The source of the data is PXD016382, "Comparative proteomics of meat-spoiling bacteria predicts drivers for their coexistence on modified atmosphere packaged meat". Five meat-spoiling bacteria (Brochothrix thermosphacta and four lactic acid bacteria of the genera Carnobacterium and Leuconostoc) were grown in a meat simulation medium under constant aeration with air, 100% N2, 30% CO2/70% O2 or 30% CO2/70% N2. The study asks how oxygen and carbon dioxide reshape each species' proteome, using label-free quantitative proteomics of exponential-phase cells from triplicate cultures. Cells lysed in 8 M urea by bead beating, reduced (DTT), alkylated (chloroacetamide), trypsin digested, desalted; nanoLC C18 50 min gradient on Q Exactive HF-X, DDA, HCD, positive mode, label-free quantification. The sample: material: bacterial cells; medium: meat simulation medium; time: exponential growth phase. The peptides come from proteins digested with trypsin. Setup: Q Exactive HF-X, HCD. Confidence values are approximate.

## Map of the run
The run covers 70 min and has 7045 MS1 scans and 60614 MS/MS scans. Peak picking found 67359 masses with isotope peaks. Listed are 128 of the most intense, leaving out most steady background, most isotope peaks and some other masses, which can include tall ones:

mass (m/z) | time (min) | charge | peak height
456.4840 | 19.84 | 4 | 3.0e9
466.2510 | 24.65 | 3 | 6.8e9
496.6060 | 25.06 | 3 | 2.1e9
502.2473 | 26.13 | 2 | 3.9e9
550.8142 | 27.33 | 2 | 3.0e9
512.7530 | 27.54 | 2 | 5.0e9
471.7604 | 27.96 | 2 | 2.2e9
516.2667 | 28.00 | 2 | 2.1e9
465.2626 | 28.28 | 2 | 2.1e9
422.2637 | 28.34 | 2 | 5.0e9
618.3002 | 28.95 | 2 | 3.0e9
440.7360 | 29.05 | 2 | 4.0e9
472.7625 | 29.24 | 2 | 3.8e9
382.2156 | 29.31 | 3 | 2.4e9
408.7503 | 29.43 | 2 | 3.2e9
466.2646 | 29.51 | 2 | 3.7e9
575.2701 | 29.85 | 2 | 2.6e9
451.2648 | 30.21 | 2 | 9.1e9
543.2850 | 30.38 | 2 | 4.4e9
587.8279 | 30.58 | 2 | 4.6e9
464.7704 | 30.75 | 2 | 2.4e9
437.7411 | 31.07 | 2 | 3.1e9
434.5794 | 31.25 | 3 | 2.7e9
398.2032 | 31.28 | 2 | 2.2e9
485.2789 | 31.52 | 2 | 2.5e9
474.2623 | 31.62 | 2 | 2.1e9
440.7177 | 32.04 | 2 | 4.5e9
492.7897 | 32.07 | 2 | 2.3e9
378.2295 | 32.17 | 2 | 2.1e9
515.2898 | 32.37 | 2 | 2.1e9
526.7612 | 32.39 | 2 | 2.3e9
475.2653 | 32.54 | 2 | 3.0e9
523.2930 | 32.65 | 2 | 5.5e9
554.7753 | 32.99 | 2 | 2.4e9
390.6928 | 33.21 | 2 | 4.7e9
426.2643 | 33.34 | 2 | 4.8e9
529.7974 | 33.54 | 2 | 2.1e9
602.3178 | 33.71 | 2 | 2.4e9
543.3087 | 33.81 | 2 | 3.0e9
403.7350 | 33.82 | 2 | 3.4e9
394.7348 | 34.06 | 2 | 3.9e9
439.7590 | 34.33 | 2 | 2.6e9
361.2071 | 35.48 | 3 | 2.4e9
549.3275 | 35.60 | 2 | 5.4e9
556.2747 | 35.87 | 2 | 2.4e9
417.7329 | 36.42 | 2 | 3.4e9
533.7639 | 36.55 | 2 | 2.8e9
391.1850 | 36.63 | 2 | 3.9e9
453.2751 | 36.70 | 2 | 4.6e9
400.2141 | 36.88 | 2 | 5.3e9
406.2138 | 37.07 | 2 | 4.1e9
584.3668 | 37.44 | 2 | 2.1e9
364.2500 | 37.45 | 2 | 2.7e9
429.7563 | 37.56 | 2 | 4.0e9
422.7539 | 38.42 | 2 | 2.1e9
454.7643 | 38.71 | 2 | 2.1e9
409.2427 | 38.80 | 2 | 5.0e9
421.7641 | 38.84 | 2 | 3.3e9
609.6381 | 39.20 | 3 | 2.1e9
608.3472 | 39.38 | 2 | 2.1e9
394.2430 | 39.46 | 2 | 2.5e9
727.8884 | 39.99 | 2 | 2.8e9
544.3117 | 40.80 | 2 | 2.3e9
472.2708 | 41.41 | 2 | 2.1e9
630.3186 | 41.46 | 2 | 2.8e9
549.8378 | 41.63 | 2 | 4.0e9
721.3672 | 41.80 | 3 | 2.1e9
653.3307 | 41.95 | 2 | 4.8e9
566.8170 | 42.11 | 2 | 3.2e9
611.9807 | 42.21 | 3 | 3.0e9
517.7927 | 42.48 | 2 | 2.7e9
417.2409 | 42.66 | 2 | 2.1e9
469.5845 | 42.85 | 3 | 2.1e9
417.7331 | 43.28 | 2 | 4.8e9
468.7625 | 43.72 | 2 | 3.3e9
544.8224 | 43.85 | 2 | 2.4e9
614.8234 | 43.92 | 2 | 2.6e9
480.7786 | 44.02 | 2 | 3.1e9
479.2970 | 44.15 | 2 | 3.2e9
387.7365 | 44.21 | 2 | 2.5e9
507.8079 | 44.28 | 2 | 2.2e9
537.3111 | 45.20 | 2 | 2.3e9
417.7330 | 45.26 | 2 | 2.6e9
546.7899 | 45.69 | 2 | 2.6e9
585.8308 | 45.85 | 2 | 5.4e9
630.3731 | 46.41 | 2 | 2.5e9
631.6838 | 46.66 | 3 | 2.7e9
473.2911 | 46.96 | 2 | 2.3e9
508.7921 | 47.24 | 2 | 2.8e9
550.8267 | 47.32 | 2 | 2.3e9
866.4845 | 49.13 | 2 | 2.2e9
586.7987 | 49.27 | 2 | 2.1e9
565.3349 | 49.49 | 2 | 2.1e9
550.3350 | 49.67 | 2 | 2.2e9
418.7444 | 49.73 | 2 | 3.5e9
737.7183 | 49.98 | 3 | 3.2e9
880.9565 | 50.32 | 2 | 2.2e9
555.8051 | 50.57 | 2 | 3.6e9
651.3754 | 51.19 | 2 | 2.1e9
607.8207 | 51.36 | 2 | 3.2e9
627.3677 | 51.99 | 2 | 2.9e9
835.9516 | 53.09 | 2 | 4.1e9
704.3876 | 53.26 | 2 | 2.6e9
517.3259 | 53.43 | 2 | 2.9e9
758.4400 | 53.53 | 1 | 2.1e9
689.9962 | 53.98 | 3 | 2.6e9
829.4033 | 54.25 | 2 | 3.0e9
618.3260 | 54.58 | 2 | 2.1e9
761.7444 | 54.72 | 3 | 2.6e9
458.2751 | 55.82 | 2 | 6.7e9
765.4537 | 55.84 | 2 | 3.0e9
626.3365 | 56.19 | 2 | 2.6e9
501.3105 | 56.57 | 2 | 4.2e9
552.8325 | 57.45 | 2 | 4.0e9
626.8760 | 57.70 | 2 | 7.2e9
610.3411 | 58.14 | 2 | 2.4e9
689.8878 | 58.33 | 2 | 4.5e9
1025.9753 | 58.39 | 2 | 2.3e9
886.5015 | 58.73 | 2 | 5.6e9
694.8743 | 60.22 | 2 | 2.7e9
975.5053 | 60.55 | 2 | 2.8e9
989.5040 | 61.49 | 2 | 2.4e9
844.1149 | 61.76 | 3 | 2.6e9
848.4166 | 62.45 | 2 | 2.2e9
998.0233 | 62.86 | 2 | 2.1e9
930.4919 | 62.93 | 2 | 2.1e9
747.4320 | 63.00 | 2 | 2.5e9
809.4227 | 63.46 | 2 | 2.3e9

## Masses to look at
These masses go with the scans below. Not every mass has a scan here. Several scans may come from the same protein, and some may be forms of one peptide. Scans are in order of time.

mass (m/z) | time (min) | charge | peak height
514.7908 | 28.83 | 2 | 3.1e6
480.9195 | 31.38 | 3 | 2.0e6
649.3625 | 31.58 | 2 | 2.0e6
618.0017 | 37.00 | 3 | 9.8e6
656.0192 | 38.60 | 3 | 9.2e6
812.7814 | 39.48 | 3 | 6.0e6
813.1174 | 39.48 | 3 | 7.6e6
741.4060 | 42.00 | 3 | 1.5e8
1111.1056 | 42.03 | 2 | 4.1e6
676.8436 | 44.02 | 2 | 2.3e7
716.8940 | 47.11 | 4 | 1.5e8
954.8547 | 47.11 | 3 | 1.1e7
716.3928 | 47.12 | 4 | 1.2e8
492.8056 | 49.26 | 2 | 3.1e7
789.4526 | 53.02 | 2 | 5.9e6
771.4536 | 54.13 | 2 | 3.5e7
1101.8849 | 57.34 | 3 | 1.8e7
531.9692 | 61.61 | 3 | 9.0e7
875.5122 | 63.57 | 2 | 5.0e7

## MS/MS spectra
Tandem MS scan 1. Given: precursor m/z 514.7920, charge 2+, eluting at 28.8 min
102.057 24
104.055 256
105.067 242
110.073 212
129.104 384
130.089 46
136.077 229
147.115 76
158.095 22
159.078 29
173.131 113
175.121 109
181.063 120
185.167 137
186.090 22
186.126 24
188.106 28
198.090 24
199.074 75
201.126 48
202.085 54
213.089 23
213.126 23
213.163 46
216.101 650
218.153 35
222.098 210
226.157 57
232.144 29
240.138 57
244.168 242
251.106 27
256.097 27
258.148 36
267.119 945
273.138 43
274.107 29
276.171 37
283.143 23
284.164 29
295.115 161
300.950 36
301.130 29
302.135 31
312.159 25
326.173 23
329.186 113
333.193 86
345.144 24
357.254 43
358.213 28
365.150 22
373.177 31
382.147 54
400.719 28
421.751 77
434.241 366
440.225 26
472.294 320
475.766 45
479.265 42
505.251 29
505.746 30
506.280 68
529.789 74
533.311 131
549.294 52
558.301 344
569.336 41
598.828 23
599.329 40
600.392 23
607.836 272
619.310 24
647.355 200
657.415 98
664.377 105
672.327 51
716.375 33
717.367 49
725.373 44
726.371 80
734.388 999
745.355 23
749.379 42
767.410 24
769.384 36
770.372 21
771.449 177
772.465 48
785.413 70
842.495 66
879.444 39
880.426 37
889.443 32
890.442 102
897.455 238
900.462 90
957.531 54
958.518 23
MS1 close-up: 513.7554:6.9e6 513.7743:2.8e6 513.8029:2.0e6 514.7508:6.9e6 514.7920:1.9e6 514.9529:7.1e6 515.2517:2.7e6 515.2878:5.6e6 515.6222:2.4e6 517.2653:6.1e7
First choice: KETTPDIPK
Probability: 85%
Source protein: DNA-directed RNA polymerase subunit beta' (rpoC, A0A9Q3SUC4)
Assigned peaks: 102.057 = E immonium | 129.104 = y1-H2O | 130.089 = y1-NH3 | 147.115 = y1 | 226.157 = y2-H2O | 240.138 = b2-H2O | 244.168 = y2 | 258.148 = b2 | 357.254 = y3 | 506.280 = precursor-NH3^2 | 569.336 = y5 | 672.327 = b6 | 767.410 = b7-H2O | 785.413 = b7

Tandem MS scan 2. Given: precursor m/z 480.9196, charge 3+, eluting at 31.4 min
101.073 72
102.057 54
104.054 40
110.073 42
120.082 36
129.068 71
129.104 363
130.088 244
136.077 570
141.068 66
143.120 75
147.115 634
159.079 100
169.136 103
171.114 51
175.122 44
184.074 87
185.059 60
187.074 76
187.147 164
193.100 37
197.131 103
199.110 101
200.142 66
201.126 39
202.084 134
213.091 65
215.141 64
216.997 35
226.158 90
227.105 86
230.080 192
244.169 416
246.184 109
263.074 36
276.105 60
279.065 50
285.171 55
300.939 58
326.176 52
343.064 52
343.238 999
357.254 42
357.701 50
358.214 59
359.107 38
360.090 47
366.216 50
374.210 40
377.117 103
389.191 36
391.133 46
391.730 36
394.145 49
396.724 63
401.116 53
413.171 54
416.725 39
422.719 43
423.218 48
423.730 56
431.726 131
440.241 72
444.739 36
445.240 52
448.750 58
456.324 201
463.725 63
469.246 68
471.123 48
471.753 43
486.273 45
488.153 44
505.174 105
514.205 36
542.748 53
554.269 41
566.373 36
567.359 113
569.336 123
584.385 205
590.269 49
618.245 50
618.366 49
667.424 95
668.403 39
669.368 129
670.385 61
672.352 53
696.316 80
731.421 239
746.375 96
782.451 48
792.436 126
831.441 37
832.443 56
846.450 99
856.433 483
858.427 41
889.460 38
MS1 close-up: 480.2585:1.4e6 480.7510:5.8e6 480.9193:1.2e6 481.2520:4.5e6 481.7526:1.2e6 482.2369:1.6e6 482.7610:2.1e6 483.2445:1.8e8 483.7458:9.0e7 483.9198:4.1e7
Compared with scan 1, the neutral mass is about 412.17 Da heavier. The peaks in common include scan 1's y1, y2, y3 and y5.
First choice: PEADKETTPDIPK
Probability: 99%
Source protein: DNA-directed RNA polymerase subunit beta' (rpoC, A0A9Q3SUC4)
Assigned peaks: 102.057 = E immonium | 129.104 = y1-H2O | 130.088 = y1-NH3 | 147.115 = y1 | 199.110 = a2 | 226.158 = y2-H2O | 227.105 = b2 | 244.169 = y2 | 285.171 = y5^2 | 357.254 = y3 | 413.171 = b4 | 542.748 = b10^2 | 569.336 = y5 | 670.385 = y6 | 672.352 = y12^2

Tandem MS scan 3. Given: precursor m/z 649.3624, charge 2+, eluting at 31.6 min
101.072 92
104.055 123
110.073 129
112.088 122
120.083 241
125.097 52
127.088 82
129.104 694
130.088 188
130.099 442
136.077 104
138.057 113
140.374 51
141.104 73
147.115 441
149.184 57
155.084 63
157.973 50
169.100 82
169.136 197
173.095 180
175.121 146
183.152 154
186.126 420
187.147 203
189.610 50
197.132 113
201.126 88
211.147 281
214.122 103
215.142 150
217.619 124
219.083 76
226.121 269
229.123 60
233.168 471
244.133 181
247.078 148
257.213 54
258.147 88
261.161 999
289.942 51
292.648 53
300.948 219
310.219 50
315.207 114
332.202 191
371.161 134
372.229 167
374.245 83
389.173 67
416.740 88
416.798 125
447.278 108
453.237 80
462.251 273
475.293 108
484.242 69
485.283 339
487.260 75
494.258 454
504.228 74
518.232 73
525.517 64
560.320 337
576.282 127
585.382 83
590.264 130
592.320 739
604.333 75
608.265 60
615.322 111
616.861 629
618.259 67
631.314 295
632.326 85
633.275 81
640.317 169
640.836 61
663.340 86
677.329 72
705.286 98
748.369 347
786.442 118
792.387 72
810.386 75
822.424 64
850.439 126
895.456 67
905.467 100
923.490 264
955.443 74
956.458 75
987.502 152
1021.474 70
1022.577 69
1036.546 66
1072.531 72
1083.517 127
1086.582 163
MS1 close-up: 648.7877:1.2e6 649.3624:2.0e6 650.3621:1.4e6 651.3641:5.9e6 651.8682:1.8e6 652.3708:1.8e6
First choice: no peptide assigned

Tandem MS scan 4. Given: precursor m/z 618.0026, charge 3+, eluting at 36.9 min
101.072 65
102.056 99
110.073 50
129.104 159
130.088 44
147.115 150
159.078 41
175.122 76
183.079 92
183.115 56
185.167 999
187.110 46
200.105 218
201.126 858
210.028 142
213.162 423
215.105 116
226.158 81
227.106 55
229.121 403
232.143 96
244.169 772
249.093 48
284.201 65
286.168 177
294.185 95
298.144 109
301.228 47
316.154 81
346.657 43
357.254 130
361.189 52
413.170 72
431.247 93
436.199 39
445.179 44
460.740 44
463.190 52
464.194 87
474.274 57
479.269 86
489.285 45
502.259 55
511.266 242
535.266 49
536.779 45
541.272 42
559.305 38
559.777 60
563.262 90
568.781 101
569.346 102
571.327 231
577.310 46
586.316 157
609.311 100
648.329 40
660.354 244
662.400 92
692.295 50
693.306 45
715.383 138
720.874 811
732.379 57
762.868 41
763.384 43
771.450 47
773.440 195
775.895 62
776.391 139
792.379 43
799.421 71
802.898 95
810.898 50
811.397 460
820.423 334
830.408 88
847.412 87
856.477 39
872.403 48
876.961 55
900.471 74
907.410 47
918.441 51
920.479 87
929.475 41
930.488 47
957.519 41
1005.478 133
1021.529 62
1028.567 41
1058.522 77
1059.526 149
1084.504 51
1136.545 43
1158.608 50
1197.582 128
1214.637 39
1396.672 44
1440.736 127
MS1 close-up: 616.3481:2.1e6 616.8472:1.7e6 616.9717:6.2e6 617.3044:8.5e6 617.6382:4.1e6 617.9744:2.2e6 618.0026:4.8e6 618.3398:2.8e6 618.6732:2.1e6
Compared with scan 2, the neutral mass is about 411.25 Da heavier. The peaks in common include that scan's y1, y2 and y3.
First choice: VIAQPEADKETTPDIPK
Probability: 99%
Source protein: DNA-directed RNA polymerase subunit beta' (rpoC, A0A9Q3SUC4)
Assigned peaks: 101.072 = Q immonium | 102.056 = E immonium | 129.104 = y1-H2O | 130.088 = y1-NH3 | 147.115 = y1 | 185.167 = a2 | 213.162 = b2 | 226.158 = y2-H2O | 244.169 = y2 | 284.201 = b3 | 298.144 = PEA internal | 357.254 = y3 | 413.170 = PEAD internal | 541.272 = PEADK internal | 720.874 = y13^2 | 775.895 = y14-H2O^2 | 776.391 = y14-NH3^2 | 820.423 = y15^2 | 876.961 = y16^2 | 900.471 = y8 | 1028.567 = y9 | 1214.637 = y11 | 1440.736 = y13

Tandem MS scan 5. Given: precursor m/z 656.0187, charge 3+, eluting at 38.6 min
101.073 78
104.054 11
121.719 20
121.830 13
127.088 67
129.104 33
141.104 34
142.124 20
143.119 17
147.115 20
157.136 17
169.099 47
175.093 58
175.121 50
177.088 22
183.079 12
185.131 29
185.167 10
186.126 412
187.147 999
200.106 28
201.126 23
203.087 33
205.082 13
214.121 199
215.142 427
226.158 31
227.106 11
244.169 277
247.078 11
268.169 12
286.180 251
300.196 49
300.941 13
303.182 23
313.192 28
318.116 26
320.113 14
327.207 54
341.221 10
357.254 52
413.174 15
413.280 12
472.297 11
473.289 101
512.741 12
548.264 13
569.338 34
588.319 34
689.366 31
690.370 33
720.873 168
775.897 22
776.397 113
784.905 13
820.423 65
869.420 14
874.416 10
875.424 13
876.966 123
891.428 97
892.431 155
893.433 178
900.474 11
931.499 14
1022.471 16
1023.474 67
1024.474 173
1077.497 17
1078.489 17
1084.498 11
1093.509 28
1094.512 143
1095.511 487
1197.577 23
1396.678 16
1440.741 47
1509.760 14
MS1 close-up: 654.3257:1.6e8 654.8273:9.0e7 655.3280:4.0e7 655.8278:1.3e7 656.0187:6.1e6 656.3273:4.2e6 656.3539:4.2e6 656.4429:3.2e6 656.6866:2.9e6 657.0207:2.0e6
Compared with scan 4, this peptide measures about 114.05 Da heavier. Recurring here: scan 4's y1, y2, y3, y8, y13, y13^2, y15^2 and y16^2. Shifted by that mass: that scan's b2 to 327.207 (b3 here).
First choice: NVIAQPEADKETTPDIPK
Probability: 99%
Source protein: DNA-directed RNA polymerase subunit beta' (rpoC, A0A9Q3SUC4)
Assigned peaks: 101.073 = Q immonium | 129.104 = y1-H2O | 147.115 = y1 | 186.126 = a2 | 214.121 = b2 | 226.158 = y2-H2O | 244.169 = y2 | 313.192 = IAQ internal | 327.207 = b3 | 357.254 = y3 | 413.174 = PEAD internal | 569.338 = y5 | 720.873 = y13^2 | 775.897 = y14-H2O^2 | 776.397 = y14-NH3^2 | 784.905 = y14^2 | 820.423 = y15^2 | 876.966 = y16^2 | 900.474 = y8 | 1440.741 = y13

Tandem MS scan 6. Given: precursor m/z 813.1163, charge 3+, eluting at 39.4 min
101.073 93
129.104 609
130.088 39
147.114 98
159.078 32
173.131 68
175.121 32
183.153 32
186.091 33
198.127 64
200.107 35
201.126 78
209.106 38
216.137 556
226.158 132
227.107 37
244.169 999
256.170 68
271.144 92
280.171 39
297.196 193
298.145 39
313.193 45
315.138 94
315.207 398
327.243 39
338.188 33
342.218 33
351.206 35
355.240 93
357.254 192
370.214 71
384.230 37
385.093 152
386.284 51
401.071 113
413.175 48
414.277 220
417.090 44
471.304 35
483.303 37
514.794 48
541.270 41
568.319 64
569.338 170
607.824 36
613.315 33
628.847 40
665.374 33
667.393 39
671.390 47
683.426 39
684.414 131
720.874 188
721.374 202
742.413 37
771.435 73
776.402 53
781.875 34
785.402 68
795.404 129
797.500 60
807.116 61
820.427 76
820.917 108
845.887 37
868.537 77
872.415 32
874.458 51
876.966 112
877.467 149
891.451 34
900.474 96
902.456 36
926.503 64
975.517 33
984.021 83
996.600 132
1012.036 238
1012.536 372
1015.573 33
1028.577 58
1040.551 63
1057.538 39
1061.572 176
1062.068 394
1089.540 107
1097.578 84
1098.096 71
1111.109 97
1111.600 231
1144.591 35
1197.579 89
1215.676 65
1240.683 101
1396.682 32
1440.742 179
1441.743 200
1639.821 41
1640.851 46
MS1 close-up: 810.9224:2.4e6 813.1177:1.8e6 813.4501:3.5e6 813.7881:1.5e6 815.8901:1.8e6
First choice: SKVVGNVIAQPEADKETTPDIPK with an M+1 precursor
Probability: 99%
Source protein: DNA-directed RNA polymerase subunit beta' (rpoC, A0A9Q3SUC4)
Assigned peaks: 101.073 = Q immonium | 129.104 = y1-H2O | 130.088 = y1-NH3 | 147.114 = y1 | 198.127 = b2-H2O | 200.107 = AQ internal | 216.137 = b2 | 226.158 = y2-H2O | 227.107 = PE internal | 244.169 = y2 | 256.170 = VVG internal | 271.144 = VGN internal | 297.196 = b3-H2O | 298.145 = PEA internal | 313.193 = IAQ internal | 315.207 = b3 | 327.243 = KVV internal | 357.254 = y3 | 370.214 = VVGN internal | 384.230 = GNVI internal | 386.284 = a4 | 413.175 = PEAD internal | 414.277 = b4 | 471.304 = b5 | 514.794 = y9^2 | 541.270 = PEADK internal | 568.319 = b6-NH3 | 569.338 = y5 | 607.824 = y11^2 | 667.393 = b7-NH3 | 684.414 = b7 | 720.874 = y13^2 | 721.374 = y13^2 isotope | 771.435 = y7 | 797.500 = b8 | 820.427 = y15^2 | 868.537 = b9 | 876.966 = y16^2 | 877.467 = y16^2 isotope | 900.474 = y8 | 926.503 = y17^2 | 996.600 = b10 | 1012.036 = y19^2 | 1012.536 = y19^2 isotope | 1028.577 = y9 | 1040.551 = b20^2 | 1061.572 = y20^2 | 1062.068 = y20^2 isotope | 1111.109 = y21^2 | 1440.742 = y13 | 1441.743 = y13 isotope

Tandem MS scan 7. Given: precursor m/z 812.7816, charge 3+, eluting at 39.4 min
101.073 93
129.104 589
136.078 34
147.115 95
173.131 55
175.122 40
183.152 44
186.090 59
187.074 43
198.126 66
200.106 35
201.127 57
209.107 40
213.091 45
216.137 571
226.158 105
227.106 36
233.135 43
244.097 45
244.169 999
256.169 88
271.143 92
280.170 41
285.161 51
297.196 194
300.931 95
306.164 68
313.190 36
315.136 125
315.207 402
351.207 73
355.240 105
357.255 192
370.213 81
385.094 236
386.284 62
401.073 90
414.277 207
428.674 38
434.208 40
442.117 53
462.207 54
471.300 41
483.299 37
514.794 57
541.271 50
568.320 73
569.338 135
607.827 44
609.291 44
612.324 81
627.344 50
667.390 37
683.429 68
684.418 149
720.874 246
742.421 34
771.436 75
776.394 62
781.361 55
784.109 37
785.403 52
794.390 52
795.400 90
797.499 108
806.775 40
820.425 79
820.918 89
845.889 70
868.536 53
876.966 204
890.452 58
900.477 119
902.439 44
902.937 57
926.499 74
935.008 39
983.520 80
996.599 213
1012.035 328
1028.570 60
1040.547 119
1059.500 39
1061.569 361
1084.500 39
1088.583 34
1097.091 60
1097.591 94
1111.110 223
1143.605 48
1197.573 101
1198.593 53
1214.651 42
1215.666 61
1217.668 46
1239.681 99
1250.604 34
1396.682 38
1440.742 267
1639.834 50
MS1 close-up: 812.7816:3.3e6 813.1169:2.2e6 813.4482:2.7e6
Relative to scan 5, the neutral mass is about 470.29 Da heavier. Recurring here: scan 5's y2, y3, y5, y8, y13, y13^2, y15^2 and y16^2. Shifted by that mass: scan 5's b2 to 684.418 (b7 here), b3 to 797.499 (b8 here).
First choice: SKVVGNVIAQPEADKETTPDIPK
Probability: 99%
Source protein: DNA-directed RNA polymerase subunit beta' (rpoC, A0A9Q3SUC4)
Assigned peaks: 101.073 = Q immonium | 129.104 = y1-H2O | 147.115 = y1 | 187.074 = AD internal | 198.126 = b2-H2O | 200.106 = AQ internal | 213.091 = PD internal | 216.137 = b2 | 226.158 = y2-H2O | 227.106 = PE internal | 244.169 = y2 | 256.169 = VVG internal | 271.143 = VGN internal | 297.196 = b3-H2O | 313.190 = IAQ internal | 315.207 = b3 | 357.255 = y3 | 370.213 = VVGN internal | 386.284 = a4 | 414.277 = b4 | 471.300 = b5 | 514.794 = y9^2 | 541.271 = PEADK internal | 568.320 = b6-NH3 | 569.338 = y5 | 607.827 = y11^2 | 667.390 = b7-NH3 | 684.418 = b7 | 720.874 = y13^2 | 771.436 = y7 | 776.394 = y14-NH3^2 | 797.499 = b8 | 806.775 = precursor-H2O^3 | 820.425 = y15^2 | 868.536 = b9 | 876.966 = y16^2 | 900.477 = y8 | 926.499 = y17^2 | 983.520 = y18^2 | 996.599 = b10 | 1012.035 = y19^2 | 1028.570 = y9 | 1040.547 = b20^2 | 1061.569 = y20^2 | 1088.583 = b21-NH3^2 | 1097.091 = b21^2 | 1097.591 = b21^2 isotope | 1111.110 = y21^2 | 1143.605 = y10 | 1214.651 = y11 | 1440.742 = y13 | 1639.834 = y15

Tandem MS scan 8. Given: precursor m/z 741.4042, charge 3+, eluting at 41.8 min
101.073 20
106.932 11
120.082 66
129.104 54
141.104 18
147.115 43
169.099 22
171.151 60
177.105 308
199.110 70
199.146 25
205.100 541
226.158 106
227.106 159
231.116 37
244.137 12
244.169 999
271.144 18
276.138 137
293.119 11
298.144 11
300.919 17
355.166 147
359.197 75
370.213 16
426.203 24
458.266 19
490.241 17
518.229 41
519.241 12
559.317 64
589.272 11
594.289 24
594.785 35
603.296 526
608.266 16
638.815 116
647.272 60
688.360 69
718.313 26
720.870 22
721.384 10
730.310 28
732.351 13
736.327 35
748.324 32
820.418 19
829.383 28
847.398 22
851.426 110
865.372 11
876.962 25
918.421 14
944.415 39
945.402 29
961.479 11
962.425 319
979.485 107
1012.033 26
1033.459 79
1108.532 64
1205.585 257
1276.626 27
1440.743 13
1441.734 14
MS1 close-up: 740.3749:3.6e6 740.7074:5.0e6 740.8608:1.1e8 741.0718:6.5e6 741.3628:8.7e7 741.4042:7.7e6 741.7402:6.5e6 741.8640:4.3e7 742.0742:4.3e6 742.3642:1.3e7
First choice: VVGNVIAQPEADKETTPDIPK with an M+1 precursor
Probability: 85%
Source protein: DNA-directed RNA polymerase subunit beta' (rpoC, A0A9Q3SUC4)
Assigned peaks: 101.073 = Q immonium | 129.104 = y1-H2O | 147.115 = y1 | 171.151 = a2 | 199.146 = b2 | 226.158 = y2-H2O | 244.169 = y2 | 271.144 = VGN internal | 298.144 = PEA internal | 355.166 = QPE internal | 359.197 = KET internal | 370.213 = b4 | 426.203 = AQPE internal | 720.870 = y13^2 | 820.418 = y15^2 | 876.962 = y16^2 | 1012.033 = y19^2 | 1440.743 = y13 | 1441.734 = y13 isotope

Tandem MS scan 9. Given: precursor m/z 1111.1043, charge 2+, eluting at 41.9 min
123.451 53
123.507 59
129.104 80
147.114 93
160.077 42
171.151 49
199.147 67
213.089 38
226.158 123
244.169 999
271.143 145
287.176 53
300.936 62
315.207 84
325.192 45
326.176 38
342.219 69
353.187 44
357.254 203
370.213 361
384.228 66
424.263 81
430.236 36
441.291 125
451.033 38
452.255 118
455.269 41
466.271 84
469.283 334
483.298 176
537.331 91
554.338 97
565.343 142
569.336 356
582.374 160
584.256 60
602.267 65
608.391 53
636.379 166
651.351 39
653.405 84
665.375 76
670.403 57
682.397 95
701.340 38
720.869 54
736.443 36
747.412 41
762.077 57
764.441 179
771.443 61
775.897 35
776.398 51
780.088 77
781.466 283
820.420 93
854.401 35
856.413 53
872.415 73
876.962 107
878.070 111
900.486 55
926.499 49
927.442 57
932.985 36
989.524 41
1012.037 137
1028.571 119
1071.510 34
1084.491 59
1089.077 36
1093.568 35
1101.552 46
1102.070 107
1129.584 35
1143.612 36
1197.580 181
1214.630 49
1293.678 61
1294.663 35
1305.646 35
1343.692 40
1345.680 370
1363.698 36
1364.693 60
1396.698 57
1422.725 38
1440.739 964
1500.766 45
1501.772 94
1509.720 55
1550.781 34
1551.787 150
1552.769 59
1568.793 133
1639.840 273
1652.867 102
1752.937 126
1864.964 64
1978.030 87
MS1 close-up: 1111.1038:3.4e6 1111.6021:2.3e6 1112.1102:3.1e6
Compared with scan 7, the neutral mass is about 215.13 Da lighter. Recurring here: scan 7's y11, y13, y13^2, y15, y15^2, y16^2, y17^2 and y19^2. Moved by the same mass: scan 7's b4 to 199.147 (b2 here), b7 to 469.283 (b5 here), b8 to 582.374 (b6 here), b9 to 653.405 (b7 here), b10 to 781.466 (b8 here).
First choice: VVGNVIAQPEADKETTPDIPK
Probability: 99%
Source protein: DNA-directed RNA polymerase subunit beta' (rpoC, A0A9Q3SUC4)
Assigned peaks: 129.104 = y1-H2O | 147.114 = y1 | 171.151 = a2 | 199.147 = b2 | 213.089 = PD internal | 226.158 = y2-H2O | 244.169 = y2 | 271.143 = VGN internal | 326.176 = PDI internal | 342.219 = a4 | 353.187 = b4-NH3 | 357.254 = y3 | 370.213 = b4 | 384.228 = GNVI internal | 452.255 = b5-NH3 | 469.283 = b5 | 565.343 = b6-NH3 | 569.336 = y5 | 582.374 = b6 | 636.379 = b7-NH3 | 653.405 = b7 | 720.869 = y13^2 | 764.441 = b8-NH3 | 771.443 = y7 | 775.897 = y14-H2O^2 | 776.398 = y14-H2O^2 isotope | 781.466 = b8 | 820.420 = y15^2 | 876.962 = y16^2 | 900.486 = y8 | 926.499 = y17^2 | 932.985 = b18^2 | 989.524 = b19^2 | 1012.037 = y19^2 | 1028.571 = y9 | 1143.612 = y10 | 1214.630 = y11 | 1343.692 = y12 | 1422.725 = y13-H2O | 1440.739 = y13 | 1550.781 = y14-H2O | 1551.787 = y14-NH3 | 1568.793 = y14 | 1639.840 = y15 | 1652.867 = b16 | 1752.937 = y16 | 1864.964 = b18 | 1978.030 = b19

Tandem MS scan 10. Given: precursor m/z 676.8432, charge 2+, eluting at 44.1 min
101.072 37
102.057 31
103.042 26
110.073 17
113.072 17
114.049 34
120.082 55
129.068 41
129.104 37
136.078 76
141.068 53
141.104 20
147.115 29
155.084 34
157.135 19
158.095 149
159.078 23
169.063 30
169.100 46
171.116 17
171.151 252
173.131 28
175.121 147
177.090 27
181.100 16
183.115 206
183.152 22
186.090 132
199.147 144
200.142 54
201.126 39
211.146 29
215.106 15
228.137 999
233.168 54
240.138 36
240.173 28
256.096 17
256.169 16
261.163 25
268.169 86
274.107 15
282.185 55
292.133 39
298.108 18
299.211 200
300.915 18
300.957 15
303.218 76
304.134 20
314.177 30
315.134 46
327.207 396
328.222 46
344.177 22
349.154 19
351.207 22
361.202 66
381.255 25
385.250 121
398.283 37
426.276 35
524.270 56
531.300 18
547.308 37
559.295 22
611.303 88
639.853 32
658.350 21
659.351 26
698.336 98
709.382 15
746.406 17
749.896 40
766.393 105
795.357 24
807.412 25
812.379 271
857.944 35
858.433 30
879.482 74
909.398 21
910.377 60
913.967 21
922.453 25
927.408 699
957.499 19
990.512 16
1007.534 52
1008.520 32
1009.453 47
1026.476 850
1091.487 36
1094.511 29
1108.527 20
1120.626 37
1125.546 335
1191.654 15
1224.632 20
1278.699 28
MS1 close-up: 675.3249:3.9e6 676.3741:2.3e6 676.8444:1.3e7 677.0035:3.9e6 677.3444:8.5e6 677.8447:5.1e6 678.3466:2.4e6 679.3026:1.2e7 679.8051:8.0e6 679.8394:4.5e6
First choice: GAVVVDNSSYWR
Probability: 99%
Source protein: Aspartate-semialdehyde dehydrogenase (asd, A0A9Q3SYN6)
Assigned peaks: 101.072 = a2 | 129.068 = b2 | 136.078 = Y immonium | 158.095 = y1-NH3 | 171.116 = AV internal | 171.151 = VV-CO internal | 175.121 = y1 | 199.147 = VV internal | 200.142 = a3 | 215.106 = VD internal | 228.137 = b3 | 299.211 = a4 | 314.177 = VVD internal | 327.207 = b4 | 344.177 = y2-NH3 | 361.202 = y2 | 398.283 = a5 | 426.276 = b5 | 524.270 = y3 | 611.303 = y4 | 698.336 = y5 | 795.357 = y6-NH3 | 812.379 = y6 | 909.398 = y7-H2O | 910.377 = y7-NH3 | 927.408 = y7 | 1009.453 = y8-NH3 | 1026.476 = y8 | 1108.527 = y9-NH3 | 1125.546 = y9
Likely co-fragmented peptide: NAETDGYSALQLGYQDKR, charge 3, m/z 677.00; its peaks: 186.090 = b2 | 303.218 = y2 | 315.134 = b3 | 766.393 = y6 | 879.482 = y7 | 1007.534 = y8 | 1120.626 = y9 | 1278.699 = y11

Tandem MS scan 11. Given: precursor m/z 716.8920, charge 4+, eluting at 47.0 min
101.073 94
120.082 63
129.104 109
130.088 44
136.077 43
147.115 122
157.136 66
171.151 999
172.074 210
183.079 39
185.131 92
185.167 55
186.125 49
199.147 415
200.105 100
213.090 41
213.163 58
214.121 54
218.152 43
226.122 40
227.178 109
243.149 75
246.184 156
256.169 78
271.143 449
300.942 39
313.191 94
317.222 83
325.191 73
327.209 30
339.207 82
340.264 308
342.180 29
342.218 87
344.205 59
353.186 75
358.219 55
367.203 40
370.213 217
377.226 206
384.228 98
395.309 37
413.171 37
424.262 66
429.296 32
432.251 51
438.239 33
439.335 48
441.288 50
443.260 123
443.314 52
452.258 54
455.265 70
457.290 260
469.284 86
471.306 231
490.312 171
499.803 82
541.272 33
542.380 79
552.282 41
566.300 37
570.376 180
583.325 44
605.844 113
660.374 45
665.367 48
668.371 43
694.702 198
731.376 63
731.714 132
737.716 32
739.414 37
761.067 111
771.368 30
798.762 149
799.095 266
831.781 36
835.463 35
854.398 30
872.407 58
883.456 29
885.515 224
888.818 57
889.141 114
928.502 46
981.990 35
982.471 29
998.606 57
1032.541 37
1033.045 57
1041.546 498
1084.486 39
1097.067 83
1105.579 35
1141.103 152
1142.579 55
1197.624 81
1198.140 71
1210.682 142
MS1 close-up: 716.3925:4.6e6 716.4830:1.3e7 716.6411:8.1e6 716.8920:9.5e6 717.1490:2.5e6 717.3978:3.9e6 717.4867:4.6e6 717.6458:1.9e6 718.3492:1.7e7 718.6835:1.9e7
First choice: VVGNVIAQPEADKETTPDIPKLDDVAK with an M+2 precursor
Probability: 98%
Source protein: DNA-directed RNA polymerase subunit beta' (rpoC, A0A9Q3SUC4)
Assigned peaks: 101.073 = Q immonium | 129.104 = y1-H2O | 130.088 = y1-NH3 | 147.115 = y1 | 157.136 = IA-CO internal | 171.151 = a2 | 172.074 = GN internal | 185.131 = IA internal | 185.167 = VI-CO internal | 186.125 = NV-CO internal | 199.147 = b2 | 200.105 = AQ internal | 213.090 = PD internal | 213.163 = VI internal | 214.121 = NV internal | 218.152 = y2 | 226.122 = QP internal | 256.169 = b3 | 271.143 = VGN internal | 313.191 = IAQ internal | 317.222 = y3 | 327.209 = NVI internal | 342.218 = a4 | 353.186 = b4-NH3 | 370.213 = b4 | 384.228 = GNVI internal | 413.171 = PEAD internal | 432.251 = y4 | 441.288 = a5 | 443.260 = y8^2 | 452.258 = b5-NH3 | 469.284 = b5 | 499.803 = y9^2 | 541.272 = PEADK internal | 605.844 = y11^2 | 668.371 = PKLDDV internal | 694.702 = y19^3 | 761.067 = y21^3 | 798.762 = y22^3 | 799.095 = y22^3 isotope | 831.781 = y23^3 | 835.463 = y15^2 | 885.515 = y8 | 928.502 = y17^2 | 998.606 = y9 | 1032.541 = y19-H2O^2 | 1033.045 = y19-NH3^2 | 1041.546 = y19^2 | 1097.067 = y20-NH3^2 | 1105.579 = y20^2 | 1141.103 = y21^2 | 1210.682 = y11

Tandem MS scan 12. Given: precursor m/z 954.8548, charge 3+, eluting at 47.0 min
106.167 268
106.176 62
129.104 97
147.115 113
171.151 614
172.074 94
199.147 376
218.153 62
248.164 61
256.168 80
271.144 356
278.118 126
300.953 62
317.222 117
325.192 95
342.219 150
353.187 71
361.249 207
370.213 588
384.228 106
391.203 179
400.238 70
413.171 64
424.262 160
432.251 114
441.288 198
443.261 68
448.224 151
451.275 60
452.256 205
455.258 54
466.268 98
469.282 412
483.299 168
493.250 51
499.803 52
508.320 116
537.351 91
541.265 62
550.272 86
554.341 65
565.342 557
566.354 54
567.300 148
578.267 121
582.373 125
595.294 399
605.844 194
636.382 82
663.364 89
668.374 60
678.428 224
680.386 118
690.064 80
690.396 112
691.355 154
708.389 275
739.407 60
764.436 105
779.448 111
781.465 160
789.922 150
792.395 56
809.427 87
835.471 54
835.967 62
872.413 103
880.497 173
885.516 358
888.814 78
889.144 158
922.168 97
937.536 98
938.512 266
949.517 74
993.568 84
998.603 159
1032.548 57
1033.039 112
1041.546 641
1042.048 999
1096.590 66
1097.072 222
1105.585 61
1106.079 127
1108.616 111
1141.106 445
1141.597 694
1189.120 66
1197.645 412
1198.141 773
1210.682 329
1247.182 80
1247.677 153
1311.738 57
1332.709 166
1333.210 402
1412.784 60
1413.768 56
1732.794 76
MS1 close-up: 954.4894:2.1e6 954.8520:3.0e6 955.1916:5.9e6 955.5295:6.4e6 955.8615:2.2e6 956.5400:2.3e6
Relative to scan 9, the neutral mass is about 641.35 Da heavier. Recurring here: that scan's b2, b4, b5, b6, b8 and y1. Shifted by that mass, divided by the ion's charge: scan 9's y2 to 885.516 (y8 here), y3 to 998.603 (y9 here), y5 to 1210.682 (y11 here), y7 to 1412.784 (y13 here), y13^2 to 1041.546 (y19^2 here).
First choice: VVGNVIAQPEADKETTPDIPKLDDVAK
Probability: 99%
Source protein: DNA-directed RNA polymerase subunit beta' (rpoC, A0A9Q3SUC4)
Assigned peaks: 129.104 = y1-H2O | 147.115 = y1 | 171.151 = a2 | 199.147 = b2 | 218.153 = y2 | 256.168 = b3 | 271.144 = VGN internal | 317.222 = y3 | 342.219 = a4 | 353.187 = b4-NH3 | 370.213 = b4 | 384.228 = GNVI internal | 413.171 = PEAD internal | 432.251 = y4 | 441.288 = a5 | 443.261 = y8^2 | 451.275 = b5-H2O | 452.256 = b5-NH3 | 469.282 = b5 | 499.803 = y9^2 | 541.265 = PEADK internal | 565.342 = b6-NH3 | 582.373 = b6 | 605.844 = y11^2 | 636.382 = b7-NH3 | 668.374 = PKLDDV internal | 764.436 = b8-NH3 | 781.465 = b8 | 835.471 = y15^2 | 835.967 = y15^2 isotope | 885.516 = y8 | 998.603 = y9 | 1032.548 = y19-H2O^2 | 1033.039 = y19-NH3^2 | 1041.546 = y19^2 | 1042.048 = y19^2 isotope | 1096.590 = y10-NH3 | 1097.072 = y20-NH3^2 | 1105.585 = y20^2 | 1106.079 = y20^2 isotope | 1141.106 = y21^2 | 1189.120 = y22-NH3^2 | 1197.645 = y22^2 | 1198.141 = y22^2 isotope | 1210.682 = y11 | 1247.182 = y23^2 | 1247.677 = y23^2 isotope | 1311.738 = y12 | 1332.709 = y25^2 | 1333.210 = y25^2 isotope | 1412.784 = y13

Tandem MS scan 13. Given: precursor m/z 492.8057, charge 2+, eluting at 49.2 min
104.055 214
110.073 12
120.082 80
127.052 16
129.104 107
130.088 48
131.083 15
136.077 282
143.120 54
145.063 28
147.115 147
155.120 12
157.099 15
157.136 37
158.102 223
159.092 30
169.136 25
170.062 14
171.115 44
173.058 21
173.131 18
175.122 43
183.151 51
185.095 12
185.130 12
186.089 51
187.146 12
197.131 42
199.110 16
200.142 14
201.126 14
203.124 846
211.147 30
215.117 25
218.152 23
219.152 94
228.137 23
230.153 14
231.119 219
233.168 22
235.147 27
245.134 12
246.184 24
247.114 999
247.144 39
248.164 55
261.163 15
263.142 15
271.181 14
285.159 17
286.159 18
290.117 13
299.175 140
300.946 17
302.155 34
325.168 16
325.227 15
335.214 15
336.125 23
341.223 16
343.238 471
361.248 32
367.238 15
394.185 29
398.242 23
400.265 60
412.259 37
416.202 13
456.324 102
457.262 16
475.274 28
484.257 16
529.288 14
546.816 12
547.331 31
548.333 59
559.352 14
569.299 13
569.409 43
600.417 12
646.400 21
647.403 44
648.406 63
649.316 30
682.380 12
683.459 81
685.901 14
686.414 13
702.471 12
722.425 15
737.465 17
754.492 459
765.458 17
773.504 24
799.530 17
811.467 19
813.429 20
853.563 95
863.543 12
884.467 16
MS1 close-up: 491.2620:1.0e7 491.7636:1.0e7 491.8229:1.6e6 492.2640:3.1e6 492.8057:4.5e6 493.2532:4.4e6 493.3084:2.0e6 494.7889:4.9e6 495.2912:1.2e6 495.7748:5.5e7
First choice: MVANILPVK
Probability: 99%
Source protein: Aspartate-semialdehyde dehydrogenase (asd, A0A9Q3SYN6)
Assigned peaks: 104.055 = M immonium | 129.104 = y1-H2O | 130.088 = y1-NH3 | 143.120 = VA-CO internal | 147.115 = y1 | 169.136 = PV-CO internal | 171.115 = VA internal | 183.151 = LP-CO internal | 186.089 = AN internal | 197.131 = PV internal | 200.142 = NI-CO internal | 203.124 = a2 | 211.147 = LP internal | 228.137 = NI internal | 231.119 = b2 | 246.184 = y2 | 285.159 = VAN internal | 299.175 = ANI internal | 302.155 = b3 | 325.227 = y3-H2O | 341.223 = NIL internal | 343.238 = y3 | 398.242 = VANI internal | 412.259 = ANIL internal | 416.202 = b4 | 456.324 = y4 | 529.288 = b5 | 569.409 = y5 | 683.459 = y6 | 737.465 = y7-NH3 | 754.492 = y7 | 853.563 = y8
Likely co-fragmented peptide: DGYVWLTK, charge 2, m/z 491.26; its peaks: 173.058 = b2 | 248.164 = y2 | 336.125 = b3 | 361.248 = y3 | 547.331 = y4 | 646.400 = y5

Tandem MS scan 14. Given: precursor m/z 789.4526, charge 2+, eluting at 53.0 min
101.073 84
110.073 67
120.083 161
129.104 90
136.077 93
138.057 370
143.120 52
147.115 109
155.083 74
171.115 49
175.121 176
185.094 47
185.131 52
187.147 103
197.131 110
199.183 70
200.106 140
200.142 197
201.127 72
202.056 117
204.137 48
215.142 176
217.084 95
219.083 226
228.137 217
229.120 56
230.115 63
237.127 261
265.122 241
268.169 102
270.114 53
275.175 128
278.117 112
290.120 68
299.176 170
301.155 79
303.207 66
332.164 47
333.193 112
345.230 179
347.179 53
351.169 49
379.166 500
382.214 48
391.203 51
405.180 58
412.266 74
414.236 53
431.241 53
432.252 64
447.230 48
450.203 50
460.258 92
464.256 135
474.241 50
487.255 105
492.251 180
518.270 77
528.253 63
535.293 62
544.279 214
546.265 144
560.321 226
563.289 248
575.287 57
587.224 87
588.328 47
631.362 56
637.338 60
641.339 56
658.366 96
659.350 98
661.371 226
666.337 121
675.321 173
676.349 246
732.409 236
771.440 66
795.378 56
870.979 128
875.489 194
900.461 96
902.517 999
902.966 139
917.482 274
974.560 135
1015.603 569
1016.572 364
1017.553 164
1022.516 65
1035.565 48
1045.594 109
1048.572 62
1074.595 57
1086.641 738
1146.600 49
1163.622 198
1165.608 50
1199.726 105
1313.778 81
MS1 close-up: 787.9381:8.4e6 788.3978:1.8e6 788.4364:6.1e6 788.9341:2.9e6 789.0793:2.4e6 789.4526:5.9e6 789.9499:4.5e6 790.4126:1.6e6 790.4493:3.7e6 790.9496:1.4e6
First choice: TYNIAILGATGAVGTR
Probability: 90%
Source protein: Aspartate-semialdehyde dehydrogenase (asd, A0A9Q3SYN6)
Assigned peaks: 136.077 = Y immonium | 143.120 = LG-CO internal | 171.115 = LG internal | 175.121 = y1 | 185.131 = IA internal | 200.142 = NI-CO internal | 228.137 = NI internal | 230.115 = GAT internal | 237.127 = a2 | 265.122 = b2 | 278.117 = YN internal | 299.176 = NIA internal | 301.155 = ATGA internal | 333.193 = y3 | 351.169 = a3 | 379.166 = b3 | 391.203 = YNI internal | 464.256 = a4 | 474.241 = b4-H2O | 492.251 = b4 | 535.293 = a5 | 546.265 = b5-NH3 | 560.321 = y6 | 563.289 = b5 | 658.366 = b6-H2O | 659.350 = b6-NH3 | 661.371 = y7 | 732.409 = y8 | 902.517 = y10 | 1015.603 = y11 | 1086.641 = y12 | 1199.726 = y13 | 1313.778 = y14

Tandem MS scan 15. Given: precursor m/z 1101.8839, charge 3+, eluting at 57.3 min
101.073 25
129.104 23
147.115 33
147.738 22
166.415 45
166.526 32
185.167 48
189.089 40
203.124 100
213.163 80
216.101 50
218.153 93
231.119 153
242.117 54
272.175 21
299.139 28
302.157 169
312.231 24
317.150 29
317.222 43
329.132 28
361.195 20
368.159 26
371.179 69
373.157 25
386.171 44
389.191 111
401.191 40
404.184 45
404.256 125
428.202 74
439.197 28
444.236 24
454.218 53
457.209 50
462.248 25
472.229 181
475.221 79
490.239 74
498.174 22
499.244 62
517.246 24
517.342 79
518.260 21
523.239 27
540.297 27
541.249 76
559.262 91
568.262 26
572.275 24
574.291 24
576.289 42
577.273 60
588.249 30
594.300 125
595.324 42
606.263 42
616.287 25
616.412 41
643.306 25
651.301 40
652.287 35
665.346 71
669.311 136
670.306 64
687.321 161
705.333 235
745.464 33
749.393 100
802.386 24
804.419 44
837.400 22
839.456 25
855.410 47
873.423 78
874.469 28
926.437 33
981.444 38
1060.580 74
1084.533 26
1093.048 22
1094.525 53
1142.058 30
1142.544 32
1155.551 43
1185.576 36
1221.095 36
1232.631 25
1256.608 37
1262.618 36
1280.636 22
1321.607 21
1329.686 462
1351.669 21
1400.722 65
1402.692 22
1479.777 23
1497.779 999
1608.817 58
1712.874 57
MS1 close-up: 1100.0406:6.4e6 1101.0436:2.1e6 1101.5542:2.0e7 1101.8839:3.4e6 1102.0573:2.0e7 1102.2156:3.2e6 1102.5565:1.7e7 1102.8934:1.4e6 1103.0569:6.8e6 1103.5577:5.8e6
First choice: VIVSTYQAASGAGQTAWDELVAQTEAHNAGEK with an M+1 precursor
Probability: 85%
Source protein: Aspartate-semialdehyde dehydrogenase (asd, A0A9Q3SYN6)
Assigned peaks: 101.073 = Q immonium | 129.104 = y1-H2O | 147.115 = y1 | 185.167 = a2 | 213.163 = b2 | 312.231 = b3 | 428.202 = y8^2 | 518.260 = y5 | 837.400 = y8-H2O | 855.410 = y8 | 926.437 = y17-NH3^2 | 1084.533 = y10 | 1142.058 = y22^2 | 1155.551 = y11 | 1185.576 = y23^2 | 1221.095 = y24^2 | 1256.608 = y25^2

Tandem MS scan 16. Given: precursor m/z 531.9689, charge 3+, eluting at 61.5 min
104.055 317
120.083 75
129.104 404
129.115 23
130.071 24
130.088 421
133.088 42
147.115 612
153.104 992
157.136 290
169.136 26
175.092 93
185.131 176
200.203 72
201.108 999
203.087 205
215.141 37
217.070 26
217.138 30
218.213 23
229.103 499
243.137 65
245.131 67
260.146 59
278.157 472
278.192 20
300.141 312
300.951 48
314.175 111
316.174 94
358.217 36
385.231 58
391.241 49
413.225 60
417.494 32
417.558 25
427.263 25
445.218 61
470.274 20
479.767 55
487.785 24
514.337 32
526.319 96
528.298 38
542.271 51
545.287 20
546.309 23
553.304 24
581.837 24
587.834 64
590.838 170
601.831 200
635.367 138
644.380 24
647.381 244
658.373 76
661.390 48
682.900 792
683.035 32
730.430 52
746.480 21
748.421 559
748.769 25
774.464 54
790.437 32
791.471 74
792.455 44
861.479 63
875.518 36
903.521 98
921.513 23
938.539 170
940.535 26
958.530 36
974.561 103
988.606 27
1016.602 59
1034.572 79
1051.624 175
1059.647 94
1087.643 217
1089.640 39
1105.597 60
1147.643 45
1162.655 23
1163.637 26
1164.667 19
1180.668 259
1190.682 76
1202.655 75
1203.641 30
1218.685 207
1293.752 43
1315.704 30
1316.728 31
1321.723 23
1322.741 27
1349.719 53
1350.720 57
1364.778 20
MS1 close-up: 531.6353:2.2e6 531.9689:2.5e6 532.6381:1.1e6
First choice: unidentified

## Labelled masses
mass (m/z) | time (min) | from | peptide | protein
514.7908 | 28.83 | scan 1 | KETTPDIPK | rpoC
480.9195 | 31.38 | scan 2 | PEADKETTPDIPK | rpoC
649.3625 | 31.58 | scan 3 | no label | -
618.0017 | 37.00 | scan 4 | VIAQPEADKETTPDIPK | rpoC
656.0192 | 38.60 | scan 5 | NVIAQPEADKETTPDIPK | rpoC
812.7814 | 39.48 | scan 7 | SKVVGNVIAQPEADKETTPDIPK | rpoC
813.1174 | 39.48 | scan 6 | SKVVGNVIAQPEADKETTPDIPK with an M+1 precursor | rpoC
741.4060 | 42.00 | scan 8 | VVGNVIAQPEADKETTPDIPK with an M+1 precursor | rpoC
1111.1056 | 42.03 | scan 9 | VVGNVIAQPEADKETTPDIPK | rpoC
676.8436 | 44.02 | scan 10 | GAVVVDNSSYWR | asd
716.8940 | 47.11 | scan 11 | VVGNVIAQPEADKETTPDIPKLDDVAK with an M+2 precursor | rpoC
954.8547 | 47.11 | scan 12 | VVGNVIAQPEADKETTPDIPKLDDVAK | rpoC
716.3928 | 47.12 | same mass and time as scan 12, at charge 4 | VVGNVIAQPEADKETTPDIPKLDDVAK | rpoC
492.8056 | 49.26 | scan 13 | MVANILPVK | asd
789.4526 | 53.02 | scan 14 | TYNIAILGATGAVGTR | asd
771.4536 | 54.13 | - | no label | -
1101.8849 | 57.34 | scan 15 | VIVSTYQAASGAGQTAWDELVAQTEAHNAGEK with an M+1 precursor | asd
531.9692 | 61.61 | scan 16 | no label | -
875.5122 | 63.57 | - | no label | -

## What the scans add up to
- Scans 1, 2, 4, 5, 6, 7, 8, 9, 11 and 12: 7 peptides of DNA-directed RNA polymerase subunit beta' (rpoC, A0A9Q3SUC4). These scans cover residues 1188-1216 of its 1220 residues.
- Scans 10, 13, 14 and 15: 4 peptides of Aspartate-semialdehyde dehydrogenase (asd, A0A9Q3SYN6). These scans cover residues 5-20, 91-102 and 152-192 of its 364 residues.